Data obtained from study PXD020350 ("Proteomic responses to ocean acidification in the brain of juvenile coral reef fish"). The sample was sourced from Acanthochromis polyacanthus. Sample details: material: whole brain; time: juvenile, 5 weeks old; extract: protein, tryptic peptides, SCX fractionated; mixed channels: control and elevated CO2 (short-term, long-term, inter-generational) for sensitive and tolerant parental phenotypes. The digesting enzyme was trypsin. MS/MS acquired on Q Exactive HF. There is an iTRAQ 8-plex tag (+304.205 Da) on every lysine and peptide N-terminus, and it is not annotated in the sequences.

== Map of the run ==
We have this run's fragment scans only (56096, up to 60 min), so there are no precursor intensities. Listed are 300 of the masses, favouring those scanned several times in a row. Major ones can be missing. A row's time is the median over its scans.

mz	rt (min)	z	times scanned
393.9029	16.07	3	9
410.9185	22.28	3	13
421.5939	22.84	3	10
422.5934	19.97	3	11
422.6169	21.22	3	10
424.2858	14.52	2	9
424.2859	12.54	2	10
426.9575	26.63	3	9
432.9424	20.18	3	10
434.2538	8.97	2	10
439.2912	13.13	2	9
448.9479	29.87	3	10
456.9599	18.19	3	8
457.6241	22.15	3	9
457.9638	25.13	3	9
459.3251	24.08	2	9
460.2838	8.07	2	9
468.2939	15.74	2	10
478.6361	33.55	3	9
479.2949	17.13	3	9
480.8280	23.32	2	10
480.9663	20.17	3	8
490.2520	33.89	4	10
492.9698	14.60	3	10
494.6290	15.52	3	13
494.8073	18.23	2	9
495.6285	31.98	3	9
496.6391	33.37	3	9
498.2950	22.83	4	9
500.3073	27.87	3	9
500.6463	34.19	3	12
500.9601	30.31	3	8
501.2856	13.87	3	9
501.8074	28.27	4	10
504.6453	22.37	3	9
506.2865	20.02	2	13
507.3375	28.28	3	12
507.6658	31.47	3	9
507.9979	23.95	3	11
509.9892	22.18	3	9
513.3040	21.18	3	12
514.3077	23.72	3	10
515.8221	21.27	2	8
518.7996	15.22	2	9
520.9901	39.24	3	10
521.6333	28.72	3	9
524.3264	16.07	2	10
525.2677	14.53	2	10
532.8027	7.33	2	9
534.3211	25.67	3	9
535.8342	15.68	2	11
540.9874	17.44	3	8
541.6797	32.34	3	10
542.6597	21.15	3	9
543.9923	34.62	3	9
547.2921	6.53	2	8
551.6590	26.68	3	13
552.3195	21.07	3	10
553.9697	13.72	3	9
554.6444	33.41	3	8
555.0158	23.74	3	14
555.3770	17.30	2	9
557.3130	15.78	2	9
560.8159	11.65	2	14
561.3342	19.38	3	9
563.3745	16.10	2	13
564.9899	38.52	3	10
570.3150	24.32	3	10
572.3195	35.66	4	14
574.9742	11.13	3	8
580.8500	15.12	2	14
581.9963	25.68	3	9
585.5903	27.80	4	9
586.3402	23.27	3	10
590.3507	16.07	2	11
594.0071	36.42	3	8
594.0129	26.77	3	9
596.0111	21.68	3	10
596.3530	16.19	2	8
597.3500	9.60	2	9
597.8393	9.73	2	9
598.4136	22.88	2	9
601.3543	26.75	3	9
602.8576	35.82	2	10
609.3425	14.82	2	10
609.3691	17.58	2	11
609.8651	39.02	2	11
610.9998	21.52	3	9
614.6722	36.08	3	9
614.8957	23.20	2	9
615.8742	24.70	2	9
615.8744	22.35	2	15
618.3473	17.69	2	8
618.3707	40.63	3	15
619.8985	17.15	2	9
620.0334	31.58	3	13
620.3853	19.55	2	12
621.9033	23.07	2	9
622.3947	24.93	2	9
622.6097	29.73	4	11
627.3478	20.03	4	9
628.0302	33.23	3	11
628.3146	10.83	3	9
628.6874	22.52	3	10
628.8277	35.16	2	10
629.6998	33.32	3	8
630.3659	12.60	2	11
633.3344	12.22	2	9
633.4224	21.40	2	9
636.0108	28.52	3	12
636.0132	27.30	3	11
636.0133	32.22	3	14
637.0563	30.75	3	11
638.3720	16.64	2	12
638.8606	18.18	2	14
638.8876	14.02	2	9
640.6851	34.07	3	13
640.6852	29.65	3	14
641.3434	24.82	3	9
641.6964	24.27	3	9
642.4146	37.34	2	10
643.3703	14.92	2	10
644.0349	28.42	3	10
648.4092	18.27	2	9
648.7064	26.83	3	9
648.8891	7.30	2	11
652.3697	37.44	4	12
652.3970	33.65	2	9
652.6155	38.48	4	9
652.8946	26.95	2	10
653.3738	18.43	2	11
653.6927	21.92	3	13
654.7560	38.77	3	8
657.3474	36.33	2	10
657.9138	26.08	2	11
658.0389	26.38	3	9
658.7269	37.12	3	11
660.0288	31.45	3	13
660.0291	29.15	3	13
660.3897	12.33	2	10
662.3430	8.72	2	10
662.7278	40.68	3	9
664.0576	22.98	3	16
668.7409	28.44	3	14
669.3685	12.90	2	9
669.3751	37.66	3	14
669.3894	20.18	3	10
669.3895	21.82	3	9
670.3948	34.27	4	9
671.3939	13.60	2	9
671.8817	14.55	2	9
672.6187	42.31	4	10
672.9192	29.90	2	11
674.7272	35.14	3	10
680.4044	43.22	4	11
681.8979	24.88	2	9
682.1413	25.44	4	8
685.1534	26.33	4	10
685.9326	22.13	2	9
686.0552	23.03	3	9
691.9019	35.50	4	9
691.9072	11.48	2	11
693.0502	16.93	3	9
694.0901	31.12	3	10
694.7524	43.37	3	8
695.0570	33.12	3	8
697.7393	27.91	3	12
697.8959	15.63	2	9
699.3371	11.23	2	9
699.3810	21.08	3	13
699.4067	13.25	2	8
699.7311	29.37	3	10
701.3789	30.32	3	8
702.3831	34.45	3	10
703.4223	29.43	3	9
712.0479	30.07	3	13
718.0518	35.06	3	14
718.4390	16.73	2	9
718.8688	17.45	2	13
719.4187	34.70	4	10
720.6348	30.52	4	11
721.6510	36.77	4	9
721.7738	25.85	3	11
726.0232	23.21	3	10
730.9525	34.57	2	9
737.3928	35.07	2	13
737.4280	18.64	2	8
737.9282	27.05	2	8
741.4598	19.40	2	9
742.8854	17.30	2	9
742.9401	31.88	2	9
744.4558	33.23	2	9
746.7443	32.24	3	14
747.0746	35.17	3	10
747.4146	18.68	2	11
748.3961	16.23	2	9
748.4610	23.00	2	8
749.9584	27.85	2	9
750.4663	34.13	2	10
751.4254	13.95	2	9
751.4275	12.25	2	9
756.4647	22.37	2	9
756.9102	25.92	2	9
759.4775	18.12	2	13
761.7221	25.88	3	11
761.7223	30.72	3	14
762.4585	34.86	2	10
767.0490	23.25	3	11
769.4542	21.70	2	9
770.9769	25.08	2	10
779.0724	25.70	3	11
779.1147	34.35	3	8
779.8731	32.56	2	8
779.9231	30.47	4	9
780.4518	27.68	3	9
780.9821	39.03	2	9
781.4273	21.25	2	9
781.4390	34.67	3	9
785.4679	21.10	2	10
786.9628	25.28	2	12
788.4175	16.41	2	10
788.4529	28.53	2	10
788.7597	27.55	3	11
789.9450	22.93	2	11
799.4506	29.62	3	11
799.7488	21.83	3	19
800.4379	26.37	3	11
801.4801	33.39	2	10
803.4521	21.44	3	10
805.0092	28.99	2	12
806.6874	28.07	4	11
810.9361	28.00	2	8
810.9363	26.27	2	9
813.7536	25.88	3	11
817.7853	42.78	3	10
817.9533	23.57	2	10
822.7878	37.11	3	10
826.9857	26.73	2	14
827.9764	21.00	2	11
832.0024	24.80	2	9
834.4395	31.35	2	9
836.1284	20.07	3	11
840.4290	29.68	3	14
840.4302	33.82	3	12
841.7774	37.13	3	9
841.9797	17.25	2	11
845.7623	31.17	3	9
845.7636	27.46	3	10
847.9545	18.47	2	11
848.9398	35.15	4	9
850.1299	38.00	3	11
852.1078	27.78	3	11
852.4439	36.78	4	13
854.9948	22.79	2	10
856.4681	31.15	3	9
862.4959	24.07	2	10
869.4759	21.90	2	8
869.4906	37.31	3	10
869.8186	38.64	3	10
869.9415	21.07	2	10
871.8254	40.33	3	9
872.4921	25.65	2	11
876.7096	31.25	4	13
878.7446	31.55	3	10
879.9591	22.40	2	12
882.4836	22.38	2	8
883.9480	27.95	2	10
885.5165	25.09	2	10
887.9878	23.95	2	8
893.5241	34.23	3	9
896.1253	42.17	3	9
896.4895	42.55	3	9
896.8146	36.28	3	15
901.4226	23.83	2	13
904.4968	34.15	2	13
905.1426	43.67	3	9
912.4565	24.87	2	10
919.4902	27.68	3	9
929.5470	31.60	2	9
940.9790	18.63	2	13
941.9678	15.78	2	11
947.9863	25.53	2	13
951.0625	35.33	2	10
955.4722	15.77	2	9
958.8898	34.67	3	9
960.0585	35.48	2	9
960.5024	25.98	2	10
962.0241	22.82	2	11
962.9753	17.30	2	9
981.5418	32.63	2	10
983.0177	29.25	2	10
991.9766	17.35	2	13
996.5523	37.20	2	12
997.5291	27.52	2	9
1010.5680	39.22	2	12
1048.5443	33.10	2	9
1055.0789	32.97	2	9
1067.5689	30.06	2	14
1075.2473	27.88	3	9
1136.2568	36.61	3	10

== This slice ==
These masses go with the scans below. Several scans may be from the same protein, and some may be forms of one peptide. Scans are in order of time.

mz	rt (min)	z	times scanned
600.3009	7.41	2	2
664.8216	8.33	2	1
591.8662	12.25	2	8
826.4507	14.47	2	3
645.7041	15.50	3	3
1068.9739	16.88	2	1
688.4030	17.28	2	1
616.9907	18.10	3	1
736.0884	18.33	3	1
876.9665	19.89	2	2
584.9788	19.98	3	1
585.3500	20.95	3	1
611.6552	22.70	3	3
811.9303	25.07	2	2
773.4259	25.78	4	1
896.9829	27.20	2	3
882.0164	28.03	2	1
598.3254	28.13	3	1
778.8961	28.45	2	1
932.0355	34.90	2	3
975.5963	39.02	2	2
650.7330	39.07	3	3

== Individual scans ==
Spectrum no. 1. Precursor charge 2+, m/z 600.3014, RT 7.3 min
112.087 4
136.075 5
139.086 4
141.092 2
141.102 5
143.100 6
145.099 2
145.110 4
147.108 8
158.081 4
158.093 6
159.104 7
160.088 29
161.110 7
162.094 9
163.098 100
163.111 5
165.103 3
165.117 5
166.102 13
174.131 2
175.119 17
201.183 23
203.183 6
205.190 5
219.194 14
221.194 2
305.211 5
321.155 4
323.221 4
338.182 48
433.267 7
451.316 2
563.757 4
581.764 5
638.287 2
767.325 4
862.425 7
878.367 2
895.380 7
Peak identities: y2 338.18, y1 175.12, b5 862.43, b1 433.27, y1-17 158.09, tag ion 305.21, imm. Y 136.08, y2-17 321.16, imm. R-17 112.09, y6 767.33, y5 638.29
Best candidate: QEANDYR, 99%
Protein: Vimentin like (A0A3Q1F4H9)

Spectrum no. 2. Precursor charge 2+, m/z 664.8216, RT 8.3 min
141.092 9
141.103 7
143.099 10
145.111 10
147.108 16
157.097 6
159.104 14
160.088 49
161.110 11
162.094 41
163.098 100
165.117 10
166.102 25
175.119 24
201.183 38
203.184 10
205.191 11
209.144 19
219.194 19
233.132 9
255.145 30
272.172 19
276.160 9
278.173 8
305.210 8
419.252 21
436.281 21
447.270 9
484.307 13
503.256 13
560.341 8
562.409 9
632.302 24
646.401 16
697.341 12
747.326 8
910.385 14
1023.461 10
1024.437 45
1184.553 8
Peak identities: y2-17 255.15, y1 175.12, y6 632.30, b1 419.25, y2 272.17, y8 910.39, y5 503.26, b3 697.34, y7 747.33, tag ion 305.21
Best candidate: NYDESGSPR, 99%
Protein: COP9 signalosome complex subunit 2 (A0A3Q1G331)

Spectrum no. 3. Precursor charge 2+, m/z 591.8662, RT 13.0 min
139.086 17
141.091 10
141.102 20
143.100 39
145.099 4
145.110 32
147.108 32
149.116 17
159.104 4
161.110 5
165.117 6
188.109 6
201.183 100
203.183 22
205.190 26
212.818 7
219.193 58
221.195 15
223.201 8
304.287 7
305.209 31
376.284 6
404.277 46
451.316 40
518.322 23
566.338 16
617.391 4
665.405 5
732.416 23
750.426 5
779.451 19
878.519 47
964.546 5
Peak identities: none
Best candidate: not identified

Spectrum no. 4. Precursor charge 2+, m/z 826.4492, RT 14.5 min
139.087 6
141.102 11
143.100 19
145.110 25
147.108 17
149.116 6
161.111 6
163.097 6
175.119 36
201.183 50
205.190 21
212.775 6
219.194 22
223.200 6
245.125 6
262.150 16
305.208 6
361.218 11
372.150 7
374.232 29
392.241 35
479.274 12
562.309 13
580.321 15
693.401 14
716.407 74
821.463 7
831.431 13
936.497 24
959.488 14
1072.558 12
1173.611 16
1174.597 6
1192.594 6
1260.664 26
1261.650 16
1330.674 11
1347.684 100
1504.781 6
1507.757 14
Peak identities: y6 716.41, y1 175.12, b1 392.24, y11 1260.66, b6 936.50, y2 262.15, y10 1173.61, b3 580.32, y8 959.49, b4 693.40, b3-18 562.31, y7 831.43, y9 1072.56, b2 479.27, y3 361.22, b5 821.46, QDQ internal 372.15, b8 1192.59, b8-18 1174.60, y2-17 245.13
Best candidate: SSTIQDQQVVSR, 99%
Protein: Wiskott-Aldrich syndrome protein family member (A0A3Q1G7B8)

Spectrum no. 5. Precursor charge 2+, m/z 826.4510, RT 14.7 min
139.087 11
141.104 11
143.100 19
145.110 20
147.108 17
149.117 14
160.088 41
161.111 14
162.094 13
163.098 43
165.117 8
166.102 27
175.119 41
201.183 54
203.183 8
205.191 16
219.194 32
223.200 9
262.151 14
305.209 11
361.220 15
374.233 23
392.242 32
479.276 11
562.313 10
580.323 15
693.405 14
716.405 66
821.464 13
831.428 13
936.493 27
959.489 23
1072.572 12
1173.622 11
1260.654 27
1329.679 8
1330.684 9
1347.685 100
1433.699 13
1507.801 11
The same precursor as scan 4 and at about the same time. Recurring here: scan 4's y2, y3, y6, y7, y8, y9, y10 and y11.
Peak identities: y6 716.41, y1 175.12, b1 392.24, y11 1260.65, b6 936.49, y8 959.49, b3 580.32, y3 361.22, y2 262.15, b4 693.41, y7 831.43, b5 821.46, y9 1072.57, b2 479.28, y10 1173.62, b3-18 562.31
Best candidate: SSTIQDQQVVSR, 99%
Protein: Wiskott-Aldrich syndrome protein family member (A0A3Q1G7B8)

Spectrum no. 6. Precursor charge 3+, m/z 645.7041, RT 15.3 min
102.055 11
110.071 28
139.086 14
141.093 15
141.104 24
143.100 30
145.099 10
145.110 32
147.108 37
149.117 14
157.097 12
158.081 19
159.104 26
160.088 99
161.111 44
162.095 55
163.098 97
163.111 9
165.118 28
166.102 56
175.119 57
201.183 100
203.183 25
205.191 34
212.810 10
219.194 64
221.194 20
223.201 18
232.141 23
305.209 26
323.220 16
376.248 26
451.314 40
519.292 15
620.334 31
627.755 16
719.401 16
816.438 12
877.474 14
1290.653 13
Peak identities: y1 175.12, y6 620.33, tag ion 305.21, b1 376.25, b3^2+ 323.22, y7 719.40, y5 519.29, y9 877.47, y14 1290.65
Best candidate: ALRPASASSAVTTATAR, 90%
Protein: Wiskott-Aldrich syndrome protein family member (A0A3Q1G7B8)

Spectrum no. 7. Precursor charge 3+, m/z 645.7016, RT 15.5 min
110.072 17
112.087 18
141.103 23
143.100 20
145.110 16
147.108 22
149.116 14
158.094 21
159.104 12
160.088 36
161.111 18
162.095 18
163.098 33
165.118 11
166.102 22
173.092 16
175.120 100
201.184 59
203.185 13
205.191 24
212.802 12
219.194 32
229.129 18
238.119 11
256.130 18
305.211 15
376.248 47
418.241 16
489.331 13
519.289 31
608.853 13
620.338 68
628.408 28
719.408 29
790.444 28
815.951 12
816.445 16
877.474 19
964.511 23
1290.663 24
The same precursor as scan 6 and at about the same time. Shared peaks include that scan's b1, y1, y5, y6, y7, y9 and y14.
Peak identities: y1 175.12, y6 620.34, b1 376.25, y5 519.29, y7 719.41, y8 790.44, b3-17 628.41, y14 1290.66, y10 964.51, y1-17 158.09, y9 877.47, PAS internal 256.13, imm. R-17 112.09, y2-17 229.13, TA internal 173.09, y4 418.24, tag ion 305.21, b2 489.33, b10^2+ 608.85, PAS-18 internal 238.12
Best candidate: ALRPASASSAVTTATAR, 99%
Protein: Wiskott-Aldrich syndrome protein family member (A0A3Q1G7B8)

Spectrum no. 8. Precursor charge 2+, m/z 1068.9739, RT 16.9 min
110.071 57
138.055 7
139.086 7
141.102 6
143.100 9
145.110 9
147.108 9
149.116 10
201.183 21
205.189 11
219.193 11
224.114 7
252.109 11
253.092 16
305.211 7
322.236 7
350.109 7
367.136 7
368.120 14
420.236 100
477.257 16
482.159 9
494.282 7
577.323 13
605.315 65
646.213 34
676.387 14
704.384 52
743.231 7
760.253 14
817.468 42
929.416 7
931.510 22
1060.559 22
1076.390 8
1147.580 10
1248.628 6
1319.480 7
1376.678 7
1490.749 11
Peak identities: b1 420.24, b3 605.32, imm. H 110.07, b4 704.38, b5 817.47, y5 646.21, b6 931.51, b7 1060.56, HD internal 253.09, b2 477.26, y6 760.25, a4 676.39, HDD internal 368.12, a3 577.32, NH internal 252.11, b11 1490.75, b8 1147.58, NHDD internal 482.16, y9 1076.39, b14^2+ 929.42, NH-28 internal 224.11, NHD internal 367.14, y6-17 743.23, y11 1319.48, b10 1376.68, tag ion 305.21, b9 1248.63
Best candidate: DGQVINESTQNHDDME isolated at M+1, 99%
Protein: Vimentin like (A0A3Q1F4H9)

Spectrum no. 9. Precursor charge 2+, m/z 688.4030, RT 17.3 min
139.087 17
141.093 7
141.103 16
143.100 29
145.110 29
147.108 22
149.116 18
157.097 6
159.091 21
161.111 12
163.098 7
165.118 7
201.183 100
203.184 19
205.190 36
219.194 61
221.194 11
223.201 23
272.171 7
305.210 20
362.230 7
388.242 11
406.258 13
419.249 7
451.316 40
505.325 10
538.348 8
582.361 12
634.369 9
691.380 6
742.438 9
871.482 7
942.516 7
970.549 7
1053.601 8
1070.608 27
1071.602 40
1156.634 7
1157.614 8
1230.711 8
Peak identities: y1 451.32, tag ion 305.21, b1 406.26, b2 505.33, b3 634.37, y4 742.44, y2 538.35, y6 970.55, y5 871.48, b4 691.38
Best candidate: TVEGFSK, 99%
Protein: Protein disulfide-isomerase A4 (A0A3Q1FRL3)

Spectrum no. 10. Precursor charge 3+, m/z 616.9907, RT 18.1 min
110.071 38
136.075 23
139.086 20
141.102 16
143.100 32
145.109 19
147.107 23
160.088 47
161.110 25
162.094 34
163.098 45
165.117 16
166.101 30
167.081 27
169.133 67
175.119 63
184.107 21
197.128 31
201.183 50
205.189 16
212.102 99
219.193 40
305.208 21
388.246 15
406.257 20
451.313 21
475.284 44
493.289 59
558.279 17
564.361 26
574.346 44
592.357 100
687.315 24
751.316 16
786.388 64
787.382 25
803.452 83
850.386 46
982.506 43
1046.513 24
Peak identities: b3 592.36, b5 803.45, y6-64 786.39, y1 175.12, b2 493.29, y6 850.39, b3-18 574.35, b2-18 475.28, y8-64 982.51, imm. H 110.07, a3 564.36, y5-64 687.32, y8 1046.51, imm. Y 136.08, tag ion 305.21, b1 406.26, y4-64 558.28, y5 751.32
Best candidate: TSVPNPVVEM[Oxidation]YHR, 99%
Protein: a variant or close relative of Wiskott-Aldrich syndrome protein family member (A0A3Q1G7B8)

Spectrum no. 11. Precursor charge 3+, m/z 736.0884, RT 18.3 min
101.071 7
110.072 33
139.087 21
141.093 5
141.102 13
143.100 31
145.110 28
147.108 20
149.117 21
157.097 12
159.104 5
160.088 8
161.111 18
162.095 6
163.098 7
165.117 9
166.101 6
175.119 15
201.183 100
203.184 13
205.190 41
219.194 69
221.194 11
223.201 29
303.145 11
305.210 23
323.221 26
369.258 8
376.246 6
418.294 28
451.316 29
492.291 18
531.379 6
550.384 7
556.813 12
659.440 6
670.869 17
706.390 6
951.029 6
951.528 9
Peak identities: y1 451.32, tag ion 305.21, b3^2+ 492.29, b6^2+ 670.87, b4^2+ 556.81, b1^2+ 369.26, y2 550.38, b7^2+ 706.39
Best candidate: KMDEIDASSAVK, 90%
Protein: TAR DNA-binding protein 43 (A0A3Q1FU06)

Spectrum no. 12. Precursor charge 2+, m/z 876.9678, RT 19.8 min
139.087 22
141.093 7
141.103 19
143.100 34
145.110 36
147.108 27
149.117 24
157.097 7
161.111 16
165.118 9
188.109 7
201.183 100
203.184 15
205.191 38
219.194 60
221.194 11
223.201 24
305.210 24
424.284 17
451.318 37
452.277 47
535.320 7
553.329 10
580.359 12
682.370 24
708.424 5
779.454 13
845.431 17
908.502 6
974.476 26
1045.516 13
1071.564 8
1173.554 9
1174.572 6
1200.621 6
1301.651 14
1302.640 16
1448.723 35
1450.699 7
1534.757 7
Peak identities: b1 452.28, y1 451.32, b5 974.48, tag ion 305.21, b3 682.37, b4 845.43, a1 424.28, y8 1301.65, b6 1045.52, y4 779.45, y2 580.36, b2 553.33, b7 1173.55, y6 1071.56, b2-18 535.32, y7 1200.62, y5 908.50, y3 708.42
Best candidate: FTEYEAQEK, 99%
Protein: TAR DNA-binding protein 43 (A0A3Q1FU06)

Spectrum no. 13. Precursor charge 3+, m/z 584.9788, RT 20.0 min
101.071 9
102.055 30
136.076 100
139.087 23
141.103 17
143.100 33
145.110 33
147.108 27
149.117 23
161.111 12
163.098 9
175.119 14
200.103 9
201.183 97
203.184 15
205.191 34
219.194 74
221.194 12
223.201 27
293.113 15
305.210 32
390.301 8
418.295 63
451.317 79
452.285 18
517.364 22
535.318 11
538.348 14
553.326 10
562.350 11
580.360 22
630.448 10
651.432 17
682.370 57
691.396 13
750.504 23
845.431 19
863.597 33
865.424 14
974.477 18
The same neutral mass as scan 12, in a different charge state and at about the same time. Recurring here: that scan's b1, b2, b3, b4, b5, y1 and y2.
Peak identities: imm. Y 136.08, y1 451.32, b3 682.37, tag ion 305.21, imm. E 102.06, y2 580.36, b4 845.43, b5 974.48, b1 452.29, y3-17 691.40, b2-18 535.32, y2-18 562.35, b2 553.33, imm. Q 101.07
Best candidate: FTEYEAQEK, 99%
Protein: TAR DNA-binding protein 43 (A0A3Q1FU06)

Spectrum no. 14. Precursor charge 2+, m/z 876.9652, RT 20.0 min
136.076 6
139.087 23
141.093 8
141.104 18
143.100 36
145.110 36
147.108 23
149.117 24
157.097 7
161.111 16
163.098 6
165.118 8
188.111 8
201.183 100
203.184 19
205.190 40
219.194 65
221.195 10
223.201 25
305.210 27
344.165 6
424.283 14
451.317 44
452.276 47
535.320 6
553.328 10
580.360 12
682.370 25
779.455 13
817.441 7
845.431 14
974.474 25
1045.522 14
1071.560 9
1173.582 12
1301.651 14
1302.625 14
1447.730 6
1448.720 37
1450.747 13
Same neutral mass as scan 13, at another charge and at about the same time. Shared peaks include scan 13's b1, b2, b3, b4, b5, y1 and y2.
Peak identities: b1 452.28, y1 451.32, tag ion 305.21, b3 682.37, b5 974.47, b6 1045.52, b4 845.43, a1 424.28, b8 1302.63, y8 1301.65, y4 779.46, y2 580.36, b7 1173.58, b2 553.33, y6 1071.56, a4 817.44, imm. Y 136.08, b2-18 535.32
Best candidate: FTEYEAQEK, 99%
Protein: TAR DNA-binding protein 43 (A0A3Q1FU06)

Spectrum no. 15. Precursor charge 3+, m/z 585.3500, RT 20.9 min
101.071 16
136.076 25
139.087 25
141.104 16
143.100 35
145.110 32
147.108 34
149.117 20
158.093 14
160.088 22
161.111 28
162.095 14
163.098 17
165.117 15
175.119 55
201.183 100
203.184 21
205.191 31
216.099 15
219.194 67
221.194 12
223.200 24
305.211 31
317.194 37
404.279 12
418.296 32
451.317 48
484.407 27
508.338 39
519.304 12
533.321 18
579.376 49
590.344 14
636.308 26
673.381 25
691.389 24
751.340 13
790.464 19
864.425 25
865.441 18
Peak identities: y3 579.38, y1 451.32, y2 508.34, tag ion 305.21, b4-18 673.38, b4 691.39, b5 790.46, imm. Q 101.07, b3 590.34, b2 519.30, b1 404.28
Best candidate: VDATVASQVAGK, 90%
Protein: Protein disulfide-isomerase A4 (A0A3Q1FRL3)

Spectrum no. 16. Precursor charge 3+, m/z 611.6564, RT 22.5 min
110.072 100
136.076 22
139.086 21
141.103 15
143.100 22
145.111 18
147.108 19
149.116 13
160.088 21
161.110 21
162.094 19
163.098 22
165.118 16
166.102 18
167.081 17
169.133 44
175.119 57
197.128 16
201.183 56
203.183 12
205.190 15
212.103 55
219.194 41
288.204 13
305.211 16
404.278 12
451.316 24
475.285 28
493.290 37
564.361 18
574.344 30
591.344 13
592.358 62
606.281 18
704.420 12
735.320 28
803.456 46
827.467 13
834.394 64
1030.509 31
Compared with scan 10, the neutral mass is about 16.00 Da lighter. Recurring here: scan 10's b2, b3, b5 and y1. Moved by the same mass: scan 10's y5 to 735.32, y6 to 834.39, y8 to 1030.51.
Peak identities: imm. H 110.07, y6 834.39, b3 592.36, y1 175.12, PN internal 212.10, b5 803.46, VP-28 internal 169.13, b2 493.29, y8 1030.51, b3-18 574.34, b2-18 475.29, y5 735.32, imm. Y 136.08, a3 564.36, y4 606.28, tag ion 305.21, VP internal 197.13
Best candidate: TSVPNPVVEMYHR, 99%
Protein: a variant or close relative of Wiskott-Aldrich syndrome protein family member (A0A3Q1G7B8)

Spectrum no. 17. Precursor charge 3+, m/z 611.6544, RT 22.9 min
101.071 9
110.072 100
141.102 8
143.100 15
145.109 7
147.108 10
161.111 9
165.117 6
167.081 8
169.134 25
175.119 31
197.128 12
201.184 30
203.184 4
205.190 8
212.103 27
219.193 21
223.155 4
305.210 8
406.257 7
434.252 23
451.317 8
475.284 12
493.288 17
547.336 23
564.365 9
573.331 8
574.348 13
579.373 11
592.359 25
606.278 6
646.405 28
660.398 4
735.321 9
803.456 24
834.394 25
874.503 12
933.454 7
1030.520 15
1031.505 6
The same precursor as scan 16 and at about the same time. The peaks in common include that scan's b2, b3, b5, y1, y4, y5, y6 and y8.
Peak identities: imm. H 110.07, y1 175.12, PN internal 212.10, VP-28 internal 169.13, y6 834.39, b3 592.36, b5 803.46, b2 493.29, y8 1030.52, b3-18 574.35, b2-18 475.28, VP internal 197.13, y5 735.32, a3 564.37, tag ion 305.21, b1 406.26, y7 933.45, y4 606.28
Best candidate: TSVPNPVVEMYHR, 90%
Protein: a variant or close relative of Wiskott-Aldrich syndrome protein family member (A0A3Q1G7B8)

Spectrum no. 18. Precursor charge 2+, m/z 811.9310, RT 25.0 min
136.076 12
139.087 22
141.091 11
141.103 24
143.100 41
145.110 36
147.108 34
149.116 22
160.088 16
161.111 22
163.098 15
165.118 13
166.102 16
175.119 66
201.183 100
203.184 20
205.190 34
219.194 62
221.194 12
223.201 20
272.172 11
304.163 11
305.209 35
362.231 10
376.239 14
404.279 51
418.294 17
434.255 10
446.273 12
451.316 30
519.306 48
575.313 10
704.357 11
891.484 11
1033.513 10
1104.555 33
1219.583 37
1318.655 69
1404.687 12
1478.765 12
Peak identities: y1 175.12, b1 404.28, b2 519.31, y11 1219.58, y10 1104.56, y4 446.27, y6 704.36, y5 575.31, y9 1033.51
Best candidate: VDATVEEEIASR, 99%
Protein: Protein disulfide-isomerase A4 (A0A3Q1FRL3)

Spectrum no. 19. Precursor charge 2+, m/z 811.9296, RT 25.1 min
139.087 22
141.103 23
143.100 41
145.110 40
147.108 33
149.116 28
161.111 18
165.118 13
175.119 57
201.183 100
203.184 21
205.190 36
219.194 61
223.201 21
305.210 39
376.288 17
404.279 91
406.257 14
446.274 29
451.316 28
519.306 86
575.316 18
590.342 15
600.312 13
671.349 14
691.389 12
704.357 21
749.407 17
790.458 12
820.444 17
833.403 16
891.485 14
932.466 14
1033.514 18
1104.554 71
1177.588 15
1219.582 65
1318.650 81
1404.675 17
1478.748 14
The same precursor as scan 18 and at about the same time. Recurring here: that scan's b2, y1, y4, y5, y6, y9, y10 and y11.
Peak identities: b1 404.28, b2 519.31, y10 1104.55, y11 1219.58, y1 175.12, tag ion 305.21, y4 446.27, y6 704.36, y5 575.32, y9 1033.51, a1 376.29, y7 833.40, b8 1177.59, b3 590.34, y8 932.47, b4 691.39, b5 790.46
Best candidate: VDATVEEEIASR, 99%
Protein: Protein disulfide-isomerase A4 (A0A3Q1FRL3)

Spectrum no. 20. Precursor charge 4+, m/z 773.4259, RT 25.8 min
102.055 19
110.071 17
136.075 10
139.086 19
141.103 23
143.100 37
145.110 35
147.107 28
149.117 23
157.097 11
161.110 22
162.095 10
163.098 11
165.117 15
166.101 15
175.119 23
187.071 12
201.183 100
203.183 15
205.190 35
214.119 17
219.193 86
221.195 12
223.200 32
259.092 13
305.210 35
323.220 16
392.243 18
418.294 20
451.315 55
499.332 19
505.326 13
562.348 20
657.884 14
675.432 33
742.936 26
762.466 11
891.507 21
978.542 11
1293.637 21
Peak identities: y1 451.32, tag ion 305.21, b4 675.43, y9^2+ 742.94, b6 891.51, b10 1293.64, b3 562.35, imm. E 102.06, y4^2+ 499.33, b1 392.24, y7^2+ 657.88, b2 505.33, b7 978.54, b5 762.47
Best candidate: SLGLSESGEEVNVGIMADGGKK isolated at M+1, 70%; alternatively SLGLSESGEEVN[Deamidated]VGIMADGGKK, 30%
Protein: Protein disulfide-isomerase A4 (A0A3Q1FRL3)

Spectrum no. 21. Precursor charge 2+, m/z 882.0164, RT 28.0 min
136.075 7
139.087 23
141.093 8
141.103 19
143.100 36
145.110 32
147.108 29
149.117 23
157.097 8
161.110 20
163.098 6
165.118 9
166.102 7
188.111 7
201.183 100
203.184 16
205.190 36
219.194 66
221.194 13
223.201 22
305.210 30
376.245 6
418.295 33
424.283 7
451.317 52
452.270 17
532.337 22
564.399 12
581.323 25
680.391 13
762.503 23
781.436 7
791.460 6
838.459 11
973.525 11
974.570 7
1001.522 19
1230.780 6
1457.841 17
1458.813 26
Peak identities: y1 451.32, tag ion 305.21, b2 581.32, y4 762.50, b6 1001.52, b3 680.39, y2 564.40, a6 973.53, b5 838.46, b4 781.44, imm. Y 136.08, a1 424.28
Best candidate: FEVTGYPTLK, 99%
Protein: Protein disulfide-isomerase A4 (A0A3Q1FRL3)

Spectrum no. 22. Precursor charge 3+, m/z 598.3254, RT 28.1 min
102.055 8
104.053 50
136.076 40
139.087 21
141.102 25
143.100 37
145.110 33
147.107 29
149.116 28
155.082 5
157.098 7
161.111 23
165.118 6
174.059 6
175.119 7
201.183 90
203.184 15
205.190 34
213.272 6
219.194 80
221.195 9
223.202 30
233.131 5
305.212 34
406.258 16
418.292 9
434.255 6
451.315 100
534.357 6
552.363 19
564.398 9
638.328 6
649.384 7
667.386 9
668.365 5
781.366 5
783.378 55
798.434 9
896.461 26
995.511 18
Peak identities: y1 451.32, b4 783.38, imm. M 104.05, tag ion 305.21, b5 896.46, y2 552.36, b1 406.26, y3 667.39, y4 798.43, y3-18 649.38, y2-18 534.36
Best candidate: TFDDIVMDTK, 99%
Protein: Protein disulfide-isomerase A4 (A0A3Q1FRL3)

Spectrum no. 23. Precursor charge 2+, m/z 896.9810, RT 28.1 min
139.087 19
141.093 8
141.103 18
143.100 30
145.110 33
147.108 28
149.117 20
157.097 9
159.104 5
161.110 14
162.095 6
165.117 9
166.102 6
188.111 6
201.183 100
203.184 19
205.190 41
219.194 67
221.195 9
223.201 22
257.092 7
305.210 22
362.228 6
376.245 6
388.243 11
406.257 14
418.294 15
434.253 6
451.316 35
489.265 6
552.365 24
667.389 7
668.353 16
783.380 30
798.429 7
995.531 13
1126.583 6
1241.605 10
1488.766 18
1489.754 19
Same neutral mass as scan 22, at another charge and at about the same time. Recurring here: scan 22's b1, b4, y1, y2, y3 and y4.
Peak identities: y1 451.32, b4 783.38, y2 552.37, tag ion 305.21, b3 668.35, b1 406.26, b6 995.53, b8 1241.61, y4 798.43, y3 667.39
Best candidate: TFDDIVMDTK, 99%
Protein: Protein disulfide-isomerase A4 (A0A3Q1FRL3)

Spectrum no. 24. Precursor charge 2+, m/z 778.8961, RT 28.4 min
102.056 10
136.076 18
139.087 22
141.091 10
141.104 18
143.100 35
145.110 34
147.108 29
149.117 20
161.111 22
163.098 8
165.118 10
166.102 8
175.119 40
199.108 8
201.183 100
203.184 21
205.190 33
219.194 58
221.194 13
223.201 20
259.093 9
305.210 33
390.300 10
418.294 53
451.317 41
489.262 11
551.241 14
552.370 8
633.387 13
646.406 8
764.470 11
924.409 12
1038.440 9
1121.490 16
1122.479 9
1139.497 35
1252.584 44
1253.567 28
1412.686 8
Peak identities: b1 418.29, y1 175.12, y9 1139.50, tag ion 305.21, y9-18 1121.49, y4 551.24, b3 633.39, y7 924.41, a1 390.30, imm. E 102.06, y8 1038.44, y9-17 1122.48
Best candidate: LTNFPEMMNR, 99%
Protein: COP9 signalosome complex subunit 2 (A0A3Q1G331)

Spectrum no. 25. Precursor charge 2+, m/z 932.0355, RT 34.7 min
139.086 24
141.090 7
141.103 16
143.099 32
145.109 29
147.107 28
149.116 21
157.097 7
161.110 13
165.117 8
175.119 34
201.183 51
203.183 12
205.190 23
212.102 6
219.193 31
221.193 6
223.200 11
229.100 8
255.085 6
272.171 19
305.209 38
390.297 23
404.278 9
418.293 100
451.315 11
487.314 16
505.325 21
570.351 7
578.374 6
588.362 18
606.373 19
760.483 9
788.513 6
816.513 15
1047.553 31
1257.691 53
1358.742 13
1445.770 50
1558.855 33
Peak identities: b1 418.29, y11 1257.69, y13 1445.77, tag ion 305.21, y1 175.12, b12-17 1558.86, y9 1047.55, a1 390.30, b2 505.33, b3 606.37, b3-18 588.36, b2-18 487.31, b5 816.51, y12 1358.74, a5 788.51, PN internal 212.10, a3 578.37
Best candidate: ISTPLPNFSSLNLR, 90%
Protein: Vimentin like (A0A3Q1F4H9)

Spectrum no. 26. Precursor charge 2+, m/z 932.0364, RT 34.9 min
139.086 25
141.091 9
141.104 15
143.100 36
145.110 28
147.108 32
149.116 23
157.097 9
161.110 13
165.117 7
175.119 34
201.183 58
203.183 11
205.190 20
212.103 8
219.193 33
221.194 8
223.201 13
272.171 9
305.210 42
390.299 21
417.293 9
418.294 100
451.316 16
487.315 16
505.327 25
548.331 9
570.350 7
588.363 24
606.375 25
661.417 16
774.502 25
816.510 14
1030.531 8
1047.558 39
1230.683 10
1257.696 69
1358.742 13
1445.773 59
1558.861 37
The same precursor as scan 25 and at about the same time. The peaks in common include scan 25's b2, b3, b5, y1, y9, y11, y12 and y13.
Peak identities: b1 418.29, y11 1257.70, y13 1445.77, tag ion 305.21, y9 1047.56, y1 175.12, b2 505.33, b3 606.38, b3-18 588.36, a1 390.30, b2-18 487.32, b5 816.51, y12 1358.74, PN internal 212.10, y9-17 1030.53
Best candidate: ISTPLPNFSSLNLR, 90%
Protein: Vimentin like (A0A3Q1F4H9)

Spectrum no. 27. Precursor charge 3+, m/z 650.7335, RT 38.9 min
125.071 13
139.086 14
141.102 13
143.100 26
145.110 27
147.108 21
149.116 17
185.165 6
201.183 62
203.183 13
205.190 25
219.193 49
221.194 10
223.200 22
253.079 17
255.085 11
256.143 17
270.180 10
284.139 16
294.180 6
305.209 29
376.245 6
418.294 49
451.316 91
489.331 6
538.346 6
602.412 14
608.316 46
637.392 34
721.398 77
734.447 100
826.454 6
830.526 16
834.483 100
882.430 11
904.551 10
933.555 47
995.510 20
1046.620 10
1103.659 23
Peak identities: b5 834.48, y3 734.45, y1 451.32, b4 721.40, b6 933.56, b3 608.32, y2 637.39, tag ion 305.21, b8 1103.66, PW-28 internal 256.14, PW internal 284.14, VLG internal 270.18, y5 904.55
Best candidate: TSDLIVLGLPWK, 99%
Protein: TAR DNA-binding protein 43 (A0A3Q1FU06)

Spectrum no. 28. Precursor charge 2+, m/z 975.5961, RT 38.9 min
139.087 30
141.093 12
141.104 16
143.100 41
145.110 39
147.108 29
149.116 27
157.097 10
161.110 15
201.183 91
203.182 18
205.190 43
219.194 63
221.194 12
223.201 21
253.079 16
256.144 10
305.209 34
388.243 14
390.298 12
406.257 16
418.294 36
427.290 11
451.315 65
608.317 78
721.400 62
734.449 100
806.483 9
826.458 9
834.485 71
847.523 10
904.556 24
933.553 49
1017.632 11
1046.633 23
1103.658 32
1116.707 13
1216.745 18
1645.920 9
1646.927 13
Same neutral mass as scan 27, at another charge and at about the same time. The peaks in common include that scan's b3, b4, b5, b6, b8, y1, y3 and y5.
Peak identities: y3 734.45, b3 608.32, b5 834.49, y1 451.32, b4 721.40, b6 933.55, b8 1103.66, y5 904.56, b7 1046.63, b9 1216.75, b1 406.26, y7 1116.71, y6 1017.63, y4 847.52
Best candidate: TSDLIVLGLPWK, 99%
Protein: TAR DNA-binding protein 43 (A0A3Q1FU06)

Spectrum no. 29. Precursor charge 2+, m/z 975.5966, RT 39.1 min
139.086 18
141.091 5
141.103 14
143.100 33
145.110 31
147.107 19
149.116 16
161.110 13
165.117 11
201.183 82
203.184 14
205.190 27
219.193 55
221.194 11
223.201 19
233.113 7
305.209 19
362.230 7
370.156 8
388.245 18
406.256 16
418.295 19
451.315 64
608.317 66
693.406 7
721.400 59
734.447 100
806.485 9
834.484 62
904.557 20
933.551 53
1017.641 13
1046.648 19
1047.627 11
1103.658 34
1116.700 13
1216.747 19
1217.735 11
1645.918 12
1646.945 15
Same neutral mass as scan 27, at another charge and at about the same time. The peaks in common include that scan's b3, b4, b5, b6, b8, y1, y3 and y5.
Peak identities: y3 734.45, b3 608.32, y1 451.32, b5 834.48, b4 721.40, b6 933.55, b8 1103.66, y5 904.56, tag ion 305.21, b7 1046.65, b9 1216.75, b1 406.26, y6 1017.64, y7 1116.70, a5 806.49, a4 693.41
Best candidate: TSDLIVLGLPWK, 99%
Protein: TAR DNA-binding protein 43 (A0A3Q1FU06)

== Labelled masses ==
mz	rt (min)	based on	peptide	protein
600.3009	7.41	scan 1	QEANDYR	Vimentin like (A0A3Q1F4H9)
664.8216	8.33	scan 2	NYDESGSPR	COP9 signalosome complex subunit 2 (A0A3Q1G331)
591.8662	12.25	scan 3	no label	-
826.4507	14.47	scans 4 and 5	SSTIQDQQVVSR	Wiskott-Aldrich syndrome protein family member (A0A3Q1G7B8)
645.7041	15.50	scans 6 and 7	ALRPASASSAVTTATAR	Wiskott-Aldrich syndrome protein family member (A0A3Q1G7B8)
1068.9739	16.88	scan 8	DGQVINESTQNHDDME isolated at M+1	Vimentin like (A0A3Q1F4H9)
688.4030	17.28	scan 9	TVEGFSK	Protein disulfide-isomerase A4 (A0A3Q1FRL3)
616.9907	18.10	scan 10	TSVPNPVVEM[Oxidation]YHR	a variant or close relative of Wiskott-Aldrich syndrome protein family member (A0A3Q1G7B8)
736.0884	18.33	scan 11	KMDEIDASSAVK	TAR DNA-binding protein 43 (A0A3Q1FU06)
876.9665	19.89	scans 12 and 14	FTEYEAQEK	TAR DNA-binding protein 43 (A0A3Q1FU06)
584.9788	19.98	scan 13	FTEYEAQEK	TAR DNA-binding protein 43 (A0A3Q1FU06)
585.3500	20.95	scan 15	VDATVASQVAGK	Protein disulfide-isomerase A4 (A0A3Q1FRL3)
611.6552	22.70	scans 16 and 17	TSVPNPVVEMYHR	a variant or close relative of Wiskott-Aldrich syndrome protein family member (A0A3Q1G7B8)
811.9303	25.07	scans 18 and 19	VDATVEEEIASR	Protein disulfide-isomerase A4 (A0A3Q1FRL3)
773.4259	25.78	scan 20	SLGLSESGEEVNVGIMADGGKK isolated at M+1 (uncertain)	Protein disulfide-isomerase A4 (A0A3Q1FRL3)
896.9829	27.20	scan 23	TFDDIVMDTK	Protein disulfide-isomerase A4 (A0A3Q1FRL3)
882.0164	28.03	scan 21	FEVTGYPTLK	Protein disulfide-isomerase A4 (A0A3Q1FRL3)
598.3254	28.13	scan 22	TFDDIVMDTK	Protein disulfide-isomerase A4 (A0A3Q1FRL3)
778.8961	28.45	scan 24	LTNFPEMMNR	COP9 signalosome complex subunit 2 (A0A3Q1G331)
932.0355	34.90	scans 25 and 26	ISTPLPNFSSLNLR	Vimentin like (A0A3Q1F4H9)
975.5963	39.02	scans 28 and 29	TSDLIVLGLPWK	TAR DNA-binding protein 43 (A0A3Q1FU06)
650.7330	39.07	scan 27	TSDLIVLGLPWK	TAR DNA-binding protein 43 (A0A3Q1FU06)

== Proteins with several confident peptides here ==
- Scans 1, 8, 25 and 26: 3 peptides of Vimentin like (A0A3Q1F4H9). These scans cover residues 305-311, 402-415 and 442-457 of its 457 residues.
- Scans 2 and 24: 2 peptides of COP9 signalosome complex subunit 2 (A0A3Q1G331). These scans cover residues 82-91 and 269-277 of its 449 residues.
- Scans 4, 5, 6, 7, 10, 16 and 17: 3 peptides of Wiskott-Aldrich syndrome protein family member (A0A3Q1G7B8) or of its close relatives.
- Scans 9, 15, 18, 19, 20, 21, 22 and 23: 6 peptides of Protein disulfide-isomerase A4 (A0A3Q1FRL3). These scans cover residues 115-126, 230-251, 459-480, 529-538 and 618-624 of its 640 residues.
- Scans 11, 12, 13, 14, 27, 28 and 29: 3 peptides of TAR DNA-binding protein 43 (A0A3Q1FU06). These scans cover residues 85-96, 104-115 and 153-161 of its 402 residues.